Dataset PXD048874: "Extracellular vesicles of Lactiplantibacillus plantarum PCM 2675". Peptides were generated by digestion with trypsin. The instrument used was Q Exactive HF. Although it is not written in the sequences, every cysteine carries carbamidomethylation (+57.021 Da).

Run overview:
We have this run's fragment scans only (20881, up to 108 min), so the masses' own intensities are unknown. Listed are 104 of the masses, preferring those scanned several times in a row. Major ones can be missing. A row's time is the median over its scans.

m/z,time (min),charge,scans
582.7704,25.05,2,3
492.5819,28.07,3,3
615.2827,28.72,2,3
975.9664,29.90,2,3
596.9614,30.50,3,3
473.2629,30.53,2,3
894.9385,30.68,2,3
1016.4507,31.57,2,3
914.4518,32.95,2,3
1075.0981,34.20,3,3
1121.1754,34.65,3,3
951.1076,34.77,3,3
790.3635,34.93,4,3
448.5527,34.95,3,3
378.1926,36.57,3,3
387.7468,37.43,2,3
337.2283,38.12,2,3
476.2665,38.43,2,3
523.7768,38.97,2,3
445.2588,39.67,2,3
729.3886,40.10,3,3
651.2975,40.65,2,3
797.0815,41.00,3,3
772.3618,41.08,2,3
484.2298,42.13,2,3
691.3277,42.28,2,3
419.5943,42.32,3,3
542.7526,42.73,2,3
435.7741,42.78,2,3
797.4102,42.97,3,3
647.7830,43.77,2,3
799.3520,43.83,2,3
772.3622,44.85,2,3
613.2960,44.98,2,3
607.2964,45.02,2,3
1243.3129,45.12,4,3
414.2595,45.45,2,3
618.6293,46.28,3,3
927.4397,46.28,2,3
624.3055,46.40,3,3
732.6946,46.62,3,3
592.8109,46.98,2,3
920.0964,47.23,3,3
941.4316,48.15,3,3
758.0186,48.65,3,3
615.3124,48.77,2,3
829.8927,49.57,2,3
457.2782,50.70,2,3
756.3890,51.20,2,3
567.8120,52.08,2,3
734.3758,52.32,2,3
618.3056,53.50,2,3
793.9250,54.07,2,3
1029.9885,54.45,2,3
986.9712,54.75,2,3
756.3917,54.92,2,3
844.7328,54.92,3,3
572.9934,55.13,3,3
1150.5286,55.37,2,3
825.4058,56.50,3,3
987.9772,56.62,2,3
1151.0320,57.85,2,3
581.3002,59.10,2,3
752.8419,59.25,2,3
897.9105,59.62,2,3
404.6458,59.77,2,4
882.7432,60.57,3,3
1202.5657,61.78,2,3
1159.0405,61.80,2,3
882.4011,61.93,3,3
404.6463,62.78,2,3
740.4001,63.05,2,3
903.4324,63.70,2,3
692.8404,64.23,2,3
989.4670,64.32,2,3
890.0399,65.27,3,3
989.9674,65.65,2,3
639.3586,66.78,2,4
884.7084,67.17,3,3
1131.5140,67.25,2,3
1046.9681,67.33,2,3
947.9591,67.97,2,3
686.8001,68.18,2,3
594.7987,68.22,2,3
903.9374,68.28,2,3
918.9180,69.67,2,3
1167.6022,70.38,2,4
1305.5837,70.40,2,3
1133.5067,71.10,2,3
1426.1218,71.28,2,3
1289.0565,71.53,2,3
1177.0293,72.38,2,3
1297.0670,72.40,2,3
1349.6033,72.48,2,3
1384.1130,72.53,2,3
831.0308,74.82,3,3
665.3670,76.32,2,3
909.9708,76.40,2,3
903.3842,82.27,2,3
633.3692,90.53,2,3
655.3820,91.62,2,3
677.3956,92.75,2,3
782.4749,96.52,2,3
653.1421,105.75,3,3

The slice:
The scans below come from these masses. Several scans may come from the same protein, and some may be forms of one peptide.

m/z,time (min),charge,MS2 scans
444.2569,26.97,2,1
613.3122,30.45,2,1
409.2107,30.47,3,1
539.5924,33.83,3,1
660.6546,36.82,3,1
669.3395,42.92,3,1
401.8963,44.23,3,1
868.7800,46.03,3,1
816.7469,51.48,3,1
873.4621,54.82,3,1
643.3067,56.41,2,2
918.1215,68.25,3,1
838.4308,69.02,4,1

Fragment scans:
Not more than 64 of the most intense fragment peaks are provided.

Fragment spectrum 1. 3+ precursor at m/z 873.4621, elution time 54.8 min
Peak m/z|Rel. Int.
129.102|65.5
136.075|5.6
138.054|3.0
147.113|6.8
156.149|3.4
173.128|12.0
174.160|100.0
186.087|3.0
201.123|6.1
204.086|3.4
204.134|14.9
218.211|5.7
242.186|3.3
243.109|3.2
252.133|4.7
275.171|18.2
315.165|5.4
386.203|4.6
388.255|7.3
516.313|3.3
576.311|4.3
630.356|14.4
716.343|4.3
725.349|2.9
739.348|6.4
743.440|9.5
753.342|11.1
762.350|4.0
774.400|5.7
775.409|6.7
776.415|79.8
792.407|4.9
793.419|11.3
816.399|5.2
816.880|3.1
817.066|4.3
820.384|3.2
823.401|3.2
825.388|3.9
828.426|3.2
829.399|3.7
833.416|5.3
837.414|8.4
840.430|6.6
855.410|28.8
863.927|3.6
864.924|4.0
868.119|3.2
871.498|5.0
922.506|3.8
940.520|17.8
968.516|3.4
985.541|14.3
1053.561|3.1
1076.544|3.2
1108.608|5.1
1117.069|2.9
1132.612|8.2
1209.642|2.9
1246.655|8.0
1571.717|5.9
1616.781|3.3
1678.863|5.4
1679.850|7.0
Peptide: TVNAQANKLPATYNFNQLNQLAGK [99%]
Source protein: Protein DltD (dltD, A0A0G9F938, Lactiplantibacillus plantarum)
Fragment matches: y1 at 147.11 | y2 at 204.13 | y3 at 275.17 | y4 at 388.26 | y5 at 516.31 | y6 at 630.36 | y7 at 743.44 | y8 at 871.50 | y9 at 985.54 | y10 at 1132.61 | y11 at 1246.66 | y15 at 1678.86 | b2 at 201.12 | b3 at 315.17 | b4 at 386.20 | b9 at 940.52 | b11 at 1108.61 | y1-H2O at 129.10 | y9-NH3 at 968.52 | b9-H2O at 922.51 | a2 at 173.13 | Imm-Y at 136.08

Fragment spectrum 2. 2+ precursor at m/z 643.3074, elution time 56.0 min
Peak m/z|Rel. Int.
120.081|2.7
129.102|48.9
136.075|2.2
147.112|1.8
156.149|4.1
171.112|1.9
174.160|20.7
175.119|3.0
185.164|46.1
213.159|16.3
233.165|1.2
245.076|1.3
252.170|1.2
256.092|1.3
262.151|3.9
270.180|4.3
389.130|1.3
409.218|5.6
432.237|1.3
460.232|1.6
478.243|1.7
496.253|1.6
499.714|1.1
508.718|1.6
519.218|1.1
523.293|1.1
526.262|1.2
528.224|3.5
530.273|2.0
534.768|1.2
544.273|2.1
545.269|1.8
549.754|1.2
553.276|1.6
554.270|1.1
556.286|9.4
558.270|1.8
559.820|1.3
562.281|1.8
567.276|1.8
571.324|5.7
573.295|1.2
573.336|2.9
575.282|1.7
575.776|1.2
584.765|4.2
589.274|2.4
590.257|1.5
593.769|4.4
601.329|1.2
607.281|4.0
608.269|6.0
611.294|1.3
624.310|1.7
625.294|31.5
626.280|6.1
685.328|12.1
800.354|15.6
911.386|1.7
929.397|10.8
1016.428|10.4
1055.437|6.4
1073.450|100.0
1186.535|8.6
Peptide: VLGSEDEFFSR [99%]
Source protein: Protein DltD (dltD, A0A0G9F938, Lactiplantibacillus plantarum)
Fragment matches: y1 at 175.12 | y2 at 262.15 | y3 at 409.22 | y4 at 556.29 | y5 at 685.33 | y6 at 800.35 | y7 at 929.40 | y8 at 1016.43 | y8^2 at 508.72 | y9 at 1073.45 | y10 at 1186.54 | y10^2 at 593.77 | b2 at 213.16 | b3 at 270.18 | y7-H2O at 911.39 | y8-H2O^2 at 499.71 | y9-H2O at 1055.44 | y9-H2O^2 at 528.22 | y10-H2O^2 at 584.77 | b3-H2O at 252.17 | a2 at 185.16 | LG internal at 171.11 | ED internal at 245.08 | GSED internal at 389.13 | Imm-F at 120.08

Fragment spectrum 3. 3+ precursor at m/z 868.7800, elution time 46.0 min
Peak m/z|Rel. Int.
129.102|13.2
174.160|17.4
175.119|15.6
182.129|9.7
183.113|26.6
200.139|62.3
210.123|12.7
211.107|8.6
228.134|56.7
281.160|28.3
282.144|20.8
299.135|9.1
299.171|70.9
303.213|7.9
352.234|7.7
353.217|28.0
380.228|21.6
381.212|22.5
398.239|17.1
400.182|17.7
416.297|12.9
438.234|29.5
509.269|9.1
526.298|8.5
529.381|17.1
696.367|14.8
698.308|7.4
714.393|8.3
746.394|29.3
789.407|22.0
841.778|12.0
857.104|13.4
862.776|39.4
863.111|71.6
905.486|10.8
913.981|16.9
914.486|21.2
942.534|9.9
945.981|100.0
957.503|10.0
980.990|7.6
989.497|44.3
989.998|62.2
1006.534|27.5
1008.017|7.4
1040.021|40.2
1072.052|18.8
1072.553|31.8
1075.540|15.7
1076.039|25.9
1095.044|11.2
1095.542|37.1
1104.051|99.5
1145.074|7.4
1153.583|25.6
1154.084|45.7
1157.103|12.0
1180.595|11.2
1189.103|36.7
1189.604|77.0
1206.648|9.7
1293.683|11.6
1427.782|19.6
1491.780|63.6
Peptide: QVAVGATSPSSQPTSTVTNM(+15.99)DILKR [99%]
Source protein: Cell cycle protein GpsB (gpsB, Q88W95, Lactiplantibacillus plantarum)
Fragment matches: y1 at 175.12 | y2 at 303.21 | y3 at 416.30 | y4 at 529.38 | y7 at 905.49 | y8 at 1006.53 | y10 at 1206.65 | y11 at 1293.68 | y13 at 1491.78 | y13^2 at 746.39 | y17^2 at 945.98 | y18^2 at 989.50 | y19^2 at 1040.02 | y20^2 at 1075.54 | y21^2 at 1104.05 | y22^2 at 1153.58 | y23^2 at 1189.10 | b2 at 228.13 | b3 at 299.17 | b4 at 398.24 | b6 at 526.30 | y8-CH4SO at 942.53 | y13-CH4SO at 1427.78 | y13-CH4SO^2 at 714.39 | y17-CH4SO^2 at 913.98 | y18-CH4SO^2 at 957.50 | y18-NH3^2 at 980.99 | y19-CH4SO^2 at 1008.02 | y21-CH4SO^2 at 1072.05 | y21-H2O^2 at 1095.04 | y22-NH3^2 at 1145.07 | y23-CH4SO^2 at 1157.10 | y23-NH3^2 at 1180.60 | b2-H2O at 210.12 | b2-NH3 at 211.11 | b3-H2O at 281.16 | b3-NH3 at 282.14 | b4-H2O at 380.23 | b4-NH3 at 381.21 | b5-NH3 at 438.23 | b6-NH3 at 509.27 | b8-H2O at 696.37 | b12-H2O at 1095.54 | a2 at 200.14 | precursor-H2O^3 at 862.78 | precursor-NH3^3 at 863.11 | PSSQ internal at 400.18 | y17-CH4SO^2 isotope at 914.49 | y18^2 isotope at 990.00 | y21-CH4SO^2 isotope at 1072.55 | y20^2 isotope at 1076.04 | y22^2 isotope at 1154.08 | y23^2 isotope at 1189.60

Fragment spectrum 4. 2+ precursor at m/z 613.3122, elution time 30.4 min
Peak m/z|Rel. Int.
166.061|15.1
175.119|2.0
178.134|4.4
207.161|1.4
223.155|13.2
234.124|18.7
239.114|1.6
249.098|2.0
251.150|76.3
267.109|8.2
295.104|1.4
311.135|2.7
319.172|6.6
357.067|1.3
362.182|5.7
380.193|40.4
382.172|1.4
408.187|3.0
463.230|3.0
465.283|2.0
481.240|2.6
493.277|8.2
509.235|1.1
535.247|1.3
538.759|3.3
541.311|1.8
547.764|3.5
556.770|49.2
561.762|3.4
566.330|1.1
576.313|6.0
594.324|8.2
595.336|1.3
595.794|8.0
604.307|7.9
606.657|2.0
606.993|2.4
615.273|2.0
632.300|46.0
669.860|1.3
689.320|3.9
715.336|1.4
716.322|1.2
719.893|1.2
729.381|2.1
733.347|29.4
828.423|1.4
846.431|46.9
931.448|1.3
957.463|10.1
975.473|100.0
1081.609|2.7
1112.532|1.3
Peptide: LHELTPSEGSR [99%]
Source protein: Large ribosomal subunit protein uL15 (rplO, Q88XW7, Lactiplantibacillus plantarum)
Fragment matches: y1 at 175.12 | y3 at 319.17 | y5 at 535.25 | y6 at 632.30 | y7 at 733.35 | y8 at 846.43 | y9 at 975.47 | y10 at 1112.53 | y10^2 at 556.77 | b2 at 251.15 | b3 at 380.19 | b4 at 493.28 | b5 at 594.32 | y6-NH3 at 615.27 | y7-H2O at 715.34 | y7-NH3 at 716.32 | y8-H2O at 828.42 | y9-H2O at 957.46 | y10-H2O^2 at 547.76 | b3-H2O at 362.18 | b5-H2O at 576.31 | a2 at 223.16 | a4 at 465.28 | a5 at 566.33 | precursor-H2O^2 at 604.31 | HE-CO internal at 239.11 | HE-H2O internal at 249.10 | HE internal at 267.11 | HELT internal at 481.24

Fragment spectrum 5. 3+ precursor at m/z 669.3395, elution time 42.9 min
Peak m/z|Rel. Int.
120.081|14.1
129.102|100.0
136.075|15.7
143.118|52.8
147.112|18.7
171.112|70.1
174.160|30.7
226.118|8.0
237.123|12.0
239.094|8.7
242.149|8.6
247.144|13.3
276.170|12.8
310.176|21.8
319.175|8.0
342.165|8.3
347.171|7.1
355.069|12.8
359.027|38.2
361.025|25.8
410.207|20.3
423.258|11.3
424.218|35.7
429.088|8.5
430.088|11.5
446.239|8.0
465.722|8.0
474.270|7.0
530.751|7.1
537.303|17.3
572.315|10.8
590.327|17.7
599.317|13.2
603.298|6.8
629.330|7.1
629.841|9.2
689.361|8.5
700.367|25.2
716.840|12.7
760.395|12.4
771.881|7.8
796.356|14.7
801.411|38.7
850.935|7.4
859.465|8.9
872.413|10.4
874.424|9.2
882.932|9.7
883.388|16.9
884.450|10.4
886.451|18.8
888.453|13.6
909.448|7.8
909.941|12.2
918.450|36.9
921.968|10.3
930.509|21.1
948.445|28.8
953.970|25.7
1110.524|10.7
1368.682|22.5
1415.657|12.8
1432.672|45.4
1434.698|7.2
Peptide: VAAGFKPTSAQM(+15.99)TYINYK [99%]
Source protein: Protein DltD (dltD, A0A0G9F938, Lactiplantibacillus plantarum)
Fragment matches: y1 at 147.11 | y2 at 310.18 | y3 at 424.22 | y4 at 537.30 | y5 at 700.37 | y6 at 801.41 | y7 at 948.45 | y12 at 1432.67 | y12^2 at 716.84 | y15^2 at 882.93 | y16^2 at 918.45 | y17^2 at 953.97 | b2 at 171.11 | b3 at 242.15 | b5 at 446.24 | b9 at 859.47 | b10 at 930.51 | b12^2 at 603.30 | y1-H2O at 129.10 | y7-CH4SO at 884.45 | y7-H2O^2 at 465.72 | y12-CH4SO at 1368.68 | y12-NH3 at 1415.66 | y13-H2O^2 at 771.88 | y15-CH4SO^2 at 850.94 | y15-NH3^2 at 874.42 | y16-CH4SO^2 at 886.45 | y16-H2O^2 at 909.45 | y16-NH3^2 at 909.94 | y17-CH4SO^2 at 921.97 | a2 at 143.12 | FK internal at 276.17 | AAGF internal at 347.17 | FKPT internal at 474.27 | Imm-F at 120.08 | Imm-Y at 136.08

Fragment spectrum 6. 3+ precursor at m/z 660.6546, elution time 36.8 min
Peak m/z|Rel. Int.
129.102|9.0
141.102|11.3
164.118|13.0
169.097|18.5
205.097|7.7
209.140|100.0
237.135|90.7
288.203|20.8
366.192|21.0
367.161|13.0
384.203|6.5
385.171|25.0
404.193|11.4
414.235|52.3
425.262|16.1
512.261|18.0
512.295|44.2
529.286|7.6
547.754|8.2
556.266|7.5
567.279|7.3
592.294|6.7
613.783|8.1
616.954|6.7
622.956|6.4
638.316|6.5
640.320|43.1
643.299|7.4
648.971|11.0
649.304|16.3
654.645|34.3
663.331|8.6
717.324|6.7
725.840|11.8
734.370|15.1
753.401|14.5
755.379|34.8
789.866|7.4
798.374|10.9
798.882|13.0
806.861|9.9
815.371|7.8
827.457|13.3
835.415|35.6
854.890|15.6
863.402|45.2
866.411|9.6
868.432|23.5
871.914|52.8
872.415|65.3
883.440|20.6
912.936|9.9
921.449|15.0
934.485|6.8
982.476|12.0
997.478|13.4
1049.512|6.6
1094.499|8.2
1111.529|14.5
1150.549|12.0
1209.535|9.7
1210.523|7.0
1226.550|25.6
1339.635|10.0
Peptide: HVFGAQLDNNQNESHRL isolated at M+1 [99%]
Source protein: Cell cycle protein GpsB (gpsB, Q88W95, Lactiplantibacillus plantarum)
Fragment matches: y2 at 288.20 | y3 at 425.26 | y4 at 512.30 | y6 at 755.38 | y7 at 883.44 | y8 at 997.48 | y9 at 1111.53 | y9^2 at 556.27 | y10 at 1226.55 | y10^2 at 613.78 | y11 at 1339.64 | y14^2 at 798.37 | y15^2 at 871.91 | y16^2 at 921.45 | b2 at 237.14 | b3 at 384.20 | b5 at 512.26 | b6 at 640.32 | b7 at 753.40 | b8 at 868.43 | b9 at 982.48 | y7-NH3 at 866.41 | y9-NH3 at 1094.50 | y9-NH3^2 at 547.75 | y10-NH3 at 1209.54 | y12-NH3^2 at 725.84 | y14-NH3^2 at 789.87 | y15-NH3^2 at 863.40 | y16-NH3^2 at 912.94 | b3-H2O at 366.19 | a2 at 209.14 | precursor-NH3^3 at 654.65 | FG internal at 205.10 | FGAQ internal at 404.19 | y14^2 isotope at 798.88 | y15^2 isotope at 872.42

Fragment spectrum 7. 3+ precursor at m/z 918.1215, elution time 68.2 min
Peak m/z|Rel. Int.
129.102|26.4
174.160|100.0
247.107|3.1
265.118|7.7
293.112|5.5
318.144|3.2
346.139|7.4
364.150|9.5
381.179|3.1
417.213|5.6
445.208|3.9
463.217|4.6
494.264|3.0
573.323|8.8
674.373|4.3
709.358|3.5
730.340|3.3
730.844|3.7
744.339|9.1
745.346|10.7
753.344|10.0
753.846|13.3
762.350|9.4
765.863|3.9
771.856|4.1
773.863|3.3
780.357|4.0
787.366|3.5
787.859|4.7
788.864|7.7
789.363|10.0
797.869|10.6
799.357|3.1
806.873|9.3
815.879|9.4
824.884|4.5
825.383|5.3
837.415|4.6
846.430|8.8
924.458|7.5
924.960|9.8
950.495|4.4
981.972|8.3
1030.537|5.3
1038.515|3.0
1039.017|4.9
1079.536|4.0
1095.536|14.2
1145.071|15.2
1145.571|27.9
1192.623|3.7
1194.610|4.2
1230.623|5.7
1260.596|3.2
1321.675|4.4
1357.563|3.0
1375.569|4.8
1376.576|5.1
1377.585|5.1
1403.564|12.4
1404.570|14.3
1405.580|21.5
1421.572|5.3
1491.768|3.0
Peptide: EYAVVNLDGLNRFDDGAEVTPESLK isolated at M+1 [99%]
Source protein: Large ribosomal subunit protein uL15 (rplO, Q88XW7, Lactiplantibacillus plantarum)
Fragment matches: y5 at 573.32 | y6 at 674.37 | y10 at 1030.54 | y11 at 1145.57 | y12 at 1260.60 | y17^2 at 924.46 | y18^2 at 981.97 | y19^2 at 1038.52 | y20^2 at 1095.54 | y21^2 at 1145.07 | y22^2 at 1194.61 | b2 at 293.11 | b3 at 364.15 | b4 at 463.22 | b13 at 1491.77 | y1-H2O at 129.10 | b3-H2O at 346.14 | b4-H2O at 445.21 | a2 at 265.12 | y17^2 isotope at 924.96 | y19^2 isotope at 1039.02

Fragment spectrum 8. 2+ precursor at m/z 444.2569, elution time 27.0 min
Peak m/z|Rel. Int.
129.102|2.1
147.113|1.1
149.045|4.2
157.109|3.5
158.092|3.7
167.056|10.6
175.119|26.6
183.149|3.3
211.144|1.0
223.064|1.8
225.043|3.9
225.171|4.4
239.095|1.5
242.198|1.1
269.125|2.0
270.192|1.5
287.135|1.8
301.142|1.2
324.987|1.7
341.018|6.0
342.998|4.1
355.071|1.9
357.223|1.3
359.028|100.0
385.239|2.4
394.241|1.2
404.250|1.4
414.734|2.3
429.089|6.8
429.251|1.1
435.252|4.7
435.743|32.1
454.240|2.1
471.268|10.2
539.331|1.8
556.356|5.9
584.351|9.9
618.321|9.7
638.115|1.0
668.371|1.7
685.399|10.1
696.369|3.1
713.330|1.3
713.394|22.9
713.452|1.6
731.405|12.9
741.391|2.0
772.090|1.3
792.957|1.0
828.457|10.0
Peptide: RLSNLER [99%]
Source protein: Cell cycle protein GpsB (gpsB, Q88W95, Lactiplantibacillus plantarum)
Fragment matches: y1 at 175.12 | y5 at 618.32 | y6 at 731.41 | b2 at 270.19 | b3 at 357.22 | b4 at 471.27 | b5 at 584.35 | b6 at 713.39 | y1-H2O at 157.11 | y1-NH3 at 158.09 | y2-NH3 at 287.14 | b4-NH3 at 454.24 | b6-NH3 at 696.37 | a2 at 242.20 | a5 at 556.36 | a6 at 685.40 | precursor-H2O^2 at 435.25 | precursor-NH3^2 at 435.74

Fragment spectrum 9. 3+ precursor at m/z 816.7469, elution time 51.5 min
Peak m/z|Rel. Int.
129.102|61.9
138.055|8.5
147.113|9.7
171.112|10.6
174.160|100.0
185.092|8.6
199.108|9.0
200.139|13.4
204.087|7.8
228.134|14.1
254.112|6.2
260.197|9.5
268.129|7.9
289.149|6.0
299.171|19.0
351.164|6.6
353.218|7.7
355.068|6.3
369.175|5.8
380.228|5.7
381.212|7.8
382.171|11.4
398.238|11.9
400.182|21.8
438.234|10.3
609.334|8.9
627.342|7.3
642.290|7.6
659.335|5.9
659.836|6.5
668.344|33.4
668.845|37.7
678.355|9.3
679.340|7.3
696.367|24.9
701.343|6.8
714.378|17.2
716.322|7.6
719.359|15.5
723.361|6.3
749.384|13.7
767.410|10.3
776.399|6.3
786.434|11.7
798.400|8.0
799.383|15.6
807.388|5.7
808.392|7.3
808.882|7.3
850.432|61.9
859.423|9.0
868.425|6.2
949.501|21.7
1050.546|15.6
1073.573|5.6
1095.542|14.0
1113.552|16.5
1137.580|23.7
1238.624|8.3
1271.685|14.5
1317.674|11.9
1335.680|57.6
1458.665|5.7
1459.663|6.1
Against scan 3, this peptide measures about 156.10 Da lighter. The peaks in common include that scan's b2, b3 and b4. Shifted by that mass: scan 3's y2 to 147.11 (y1 here), y3 to 260.20 (y2 here), y7 to 749.38 (y6 here), y8 to 850.43 (y7 here), y10 to 1050.55 (y9 here).
Peptide: QVAVGATSPSSQPTSTVTNM(+15.99)DILK [99%]
Source protein: Cell cycle protein GpsB (gpsB, Q88W95, Lactiplantibacillus plantarum)
Fragment matches: y1 at 147.11 | y2 at 260.20 | y6 at 749.38 | y7 at 850.43 | y8 at 949.50 | y9 at 1050.55 | y10 at 1137.58 | y11 at 1238.62 | y12 at 1335.68 | y12^2 at 668.34 | b2 at 228.13 | b3 at 299.17 | b4 at 398.24 | b7 at 627.34 | b8 at 714.38 | b12 at 1113.55 | y1-H2O at 129.10 | y7-CH4SO at 786.43 | y12-CH4SO at 1271.69 | y12-H2O at 1317.67 | y12-H2O^2 at 659.34 | y12-NH3^2 at 659.84 | y13-H2O^2 at 723.36 | y16-NH3^2 at 859.42 | b4-H2O at 380.23 | b4-NH3 at 381.21 | b5-NH3 at 438.23 | b7-H2O at 609.33 | b8-H2O at 696.37 | b12-H2O at 1095.54 | a2 at 200.14 | VA internal at 171.11 | SP internal at 185.09 | PT internal at 199.11 | PSSQ internal at 400.18 | y12^2 isotope at 668.85

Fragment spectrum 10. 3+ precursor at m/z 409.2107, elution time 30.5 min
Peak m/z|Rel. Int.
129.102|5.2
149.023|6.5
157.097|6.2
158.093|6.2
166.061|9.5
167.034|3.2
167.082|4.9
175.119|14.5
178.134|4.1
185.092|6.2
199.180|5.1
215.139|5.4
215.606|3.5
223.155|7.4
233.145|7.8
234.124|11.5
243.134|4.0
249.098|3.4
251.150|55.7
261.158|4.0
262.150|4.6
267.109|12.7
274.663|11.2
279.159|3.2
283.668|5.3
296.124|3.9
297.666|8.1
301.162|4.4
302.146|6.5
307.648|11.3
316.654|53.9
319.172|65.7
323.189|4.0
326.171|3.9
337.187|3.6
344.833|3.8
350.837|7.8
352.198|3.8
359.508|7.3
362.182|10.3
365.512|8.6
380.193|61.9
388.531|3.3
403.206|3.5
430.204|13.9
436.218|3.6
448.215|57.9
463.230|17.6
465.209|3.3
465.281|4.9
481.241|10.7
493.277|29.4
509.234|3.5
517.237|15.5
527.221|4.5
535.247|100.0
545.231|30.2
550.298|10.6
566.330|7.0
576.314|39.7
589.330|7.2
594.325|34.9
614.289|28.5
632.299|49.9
Same neutral mass as scan 4, in a different charge state and at about the same time. Shared peaks include scan 4's b2, b3, b4, b5, y1, y3, y5 and y6.
Peptide: LHELTPSEGSR [99%]
Source protein: Large ribosomal subunit protein uL15 (rplO, Q88XW7, Lactiplantibacillus plantarum)
Fragment matches: y1 at 175.12 | y2 at 262.15 | y3 at 319.17 | y4 at 448.22 | y5 at 535.25 | y6 at 632.30 | y6^2 at 316.65 | b2 at 251.15 | b3 at 380.19 | b4 at 493.28 | b5 at 594.33 | b5^2 at 297.67 | y1-NH3 at 158.09 | y3-H2O at 301.16 | y3-NH3 at 302.15 | y4-H2O at 430.20 | y4-H2O^2 at 215.61 | y5-H2O at 517.24 | y6-H2O at 614.29 | y6-H2O^2 at 307.65 | b3-H2O at 362.18 | b5-H2O at 576.31 | b6-H2O^2 at 337.19 | a2 at 223.16 | a3 at 352.20 | a4 at 465.28 | a5 at 566.33 | precursor-H2O^3 at 403.21 | PS-CO internal at 157.10 | PS-H2O internal at 167.08 | PS internal at 185.09 | LT internal at 215.14 | EL internal at 243.13 | HE-H2O internal at 249.10 | HE internal at 267.11 | HELT internal at 481.24

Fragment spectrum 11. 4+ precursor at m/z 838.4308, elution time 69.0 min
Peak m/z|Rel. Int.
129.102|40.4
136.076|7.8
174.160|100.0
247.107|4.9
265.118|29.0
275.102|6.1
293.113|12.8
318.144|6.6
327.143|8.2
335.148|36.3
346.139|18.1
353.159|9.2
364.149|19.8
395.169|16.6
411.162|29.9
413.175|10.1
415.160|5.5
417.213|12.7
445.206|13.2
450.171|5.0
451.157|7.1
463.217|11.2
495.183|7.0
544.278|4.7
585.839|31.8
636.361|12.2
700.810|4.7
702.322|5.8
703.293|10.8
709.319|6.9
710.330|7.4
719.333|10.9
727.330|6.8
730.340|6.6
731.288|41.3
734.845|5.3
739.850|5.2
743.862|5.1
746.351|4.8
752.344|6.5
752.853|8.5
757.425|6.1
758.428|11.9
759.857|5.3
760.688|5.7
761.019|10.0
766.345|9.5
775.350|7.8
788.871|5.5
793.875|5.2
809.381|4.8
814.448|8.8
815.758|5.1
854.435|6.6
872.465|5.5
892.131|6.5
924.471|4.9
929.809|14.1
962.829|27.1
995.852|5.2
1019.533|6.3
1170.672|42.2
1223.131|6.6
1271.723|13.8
Peptide: EYAVVNLDGLNRFDDGAEVTPESLKEAGLVK isolated at M+2 [90%]
Source protein: Large ribosomal subunit protein uL15 (rplO, Q88XW7, Lactiplantibacillus plantarum)
Fragment matches: y11 at 1170.67 | y11^2 at 585.84 | y12 at 1271.72 | y12^2 at 636.36 | y16^2 at 814.45 | y23^2 at 1223.13 | y23^3 at 815.76 | y26^3 at 929.81 | y27^3 at 962.83 | y28^3 at 995.85 | y29^3 at 1019.53 | b2 at 293.11 | b3 at 364.15 | b4 at 463.22 | y1-H2O at 129.10 | b2-H2O at 275.10 | b3-H2O at 346.14 | b4-H2O at 445.21 | b5-H2O at 544.28 | a2 at 265.12 | Imm-Y at 136.08

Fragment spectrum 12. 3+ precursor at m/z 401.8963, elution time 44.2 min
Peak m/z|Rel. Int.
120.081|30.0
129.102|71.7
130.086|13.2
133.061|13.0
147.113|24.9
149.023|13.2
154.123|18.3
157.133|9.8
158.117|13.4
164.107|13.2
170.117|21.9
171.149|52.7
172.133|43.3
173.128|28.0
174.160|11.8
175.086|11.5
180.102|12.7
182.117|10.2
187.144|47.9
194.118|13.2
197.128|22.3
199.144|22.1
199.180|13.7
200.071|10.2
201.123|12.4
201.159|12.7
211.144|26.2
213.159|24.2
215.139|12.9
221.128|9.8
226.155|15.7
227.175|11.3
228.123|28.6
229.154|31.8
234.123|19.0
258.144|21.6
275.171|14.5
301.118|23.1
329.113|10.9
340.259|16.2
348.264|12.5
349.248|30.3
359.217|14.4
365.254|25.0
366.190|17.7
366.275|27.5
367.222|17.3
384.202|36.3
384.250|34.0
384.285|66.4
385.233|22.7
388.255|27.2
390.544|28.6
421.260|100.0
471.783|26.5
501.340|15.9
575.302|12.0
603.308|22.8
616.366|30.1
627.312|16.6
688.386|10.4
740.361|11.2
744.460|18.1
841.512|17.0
Peptide: NFTPKDILQK [99%]
Source protein: Cell cycle protein GpsB (gpsB, Q88W95, Lactiplantibacillus plantarum)
Fragment matches: y1 at 147.11 | y2 at 275.17 | y3 at 388.26 | y4 at 501.34 | y5 at 616.37 | y6 at 744.46 | y7 at 841.51 | y7^2 at 421.26 | y8^2 at 471.78 | y1-H2O at 129.10 | y1-NH3 at 130.09 | y2-NH3 at 258.14 | a2 at 234.12 | Imm-F at 120.08

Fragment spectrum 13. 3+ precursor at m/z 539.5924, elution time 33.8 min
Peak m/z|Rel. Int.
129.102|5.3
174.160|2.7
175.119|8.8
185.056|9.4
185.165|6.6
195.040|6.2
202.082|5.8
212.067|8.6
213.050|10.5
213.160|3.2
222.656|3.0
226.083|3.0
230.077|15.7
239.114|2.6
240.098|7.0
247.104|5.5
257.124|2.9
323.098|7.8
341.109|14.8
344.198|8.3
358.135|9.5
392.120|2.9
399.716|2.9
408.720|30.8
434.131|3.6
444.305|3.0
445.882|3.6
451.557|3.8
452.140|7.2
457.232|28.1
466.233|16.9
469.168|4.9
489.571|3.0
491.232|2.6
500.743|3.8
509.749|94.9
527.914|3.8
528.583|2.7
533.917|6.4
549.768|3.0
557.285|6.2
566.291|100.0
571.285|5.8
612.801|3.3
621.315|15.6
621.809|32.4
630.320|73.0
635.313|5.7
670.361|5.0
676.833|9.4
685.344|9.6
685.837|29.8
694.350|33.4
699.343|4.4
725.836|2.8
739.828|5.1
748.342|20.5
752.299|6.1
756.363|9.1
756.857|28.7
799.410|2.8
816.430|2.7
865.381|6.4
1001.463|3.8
Peptide: DNQQLSDENERLR [99%]
Source protein: Cell cycle protein GpsB (gpsB, Q88W95, Lactiplantibacillus plantarum)
Fragment matches: y1 at 175.12 | y3 at 444.31 | y3^2 at 222.66 | y5^2 at 344.20 | y6 at 816.43 | y6^2 at 408.72 | y7^2 at 466.23 | y8^2 at 509.75 | y9^2 at 566.29 | y10^2 at 630.32 | y11^2 at 694.35 | b2 at 230.08 | b3 at 358.14 | y5-NH3 at 670.36 | y6-NH3 at 799.41 | y6-H2O^2 at 399.72 | y7-H2O^2 at 457.23 | y8-NH3 at 1001.46 | y8-H2O^2 at 500.74 | y9-H2O^2 at 557.29 | y10-H2O^2 at 621.32 | y10-NH3^2 at 621.81 | y11-H2O^2 at 685.34 | y11-NH3^2 at 685.84 | b2-H2O at 212.07 | b2-NH3 at 213.05 | b3-NH3 at 341.11 | b4-NH3 at 469.17 | a2 at 202.08 | precursor-NH3^3 at 533.92 | QQ internal at 257.12

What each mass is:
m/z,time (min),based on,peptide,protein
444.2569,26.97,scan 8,RLSNLER,gpsB
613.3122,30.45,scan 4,LHELTPSEGSR,rplO
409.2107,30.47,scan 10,LHELTPSEGSR,rplO
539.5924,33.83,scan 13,DNQQLSDENERLR,gpsB
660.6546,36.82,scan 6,HVFGAQLDNNQNESHRL isolated at M+1,gpsB
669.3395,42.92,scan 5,VAAGFKPTSAQM(+15.99)TYINYK,dltD
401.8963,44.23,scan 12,NFTPKDILQK,gpsB
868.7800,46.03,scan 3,QVAVGATSPSSQPTSTVTNM(+15.99)DILKR,gpsB
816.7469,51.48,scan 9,QVAVGATSPSSQPTSTVTNM(+15.99)DILK,gpsB
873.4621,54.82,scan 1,TVNAQANKLPATYNFNQLNQLAGK,dltD
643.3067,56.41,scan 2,VLGSEDEFFSR,dltD
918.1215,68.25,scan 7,EYAVVNLDGLNRFDDGAEVTPESLK isolated at M+1,rplO
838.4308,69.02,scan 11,EYAVVNLDGLNRFDDGAEVTPESLKEAGLVK isolated at M+2,rplO

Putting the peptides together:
- Scans 1, 2 and 5: 3 peptides of Protein DltD (dltD, A0A0G9F938, Lactiplantibacillus plantarum). These scans cover residues 193-210, 213-223 and 233-256 of its 425 residues.
- Scans 3, 6, 8, 9, 12 and 13: 6 peptides of Cell cycle protein GpsB (gpsB, Q88W95, Lactiplantibacillus plantarum). These scans cover residues 5-14, 45-57 and 66-113 of its 113 residues.
- Scans 4, 7, 10 and 11: 3 peptides of Large ribosomal subunit protein uL15 (rplO, Q88XW7, Lactiplantibacillus plantarum). These scans cover residues 3-13 and 71-101 of its 143 residues.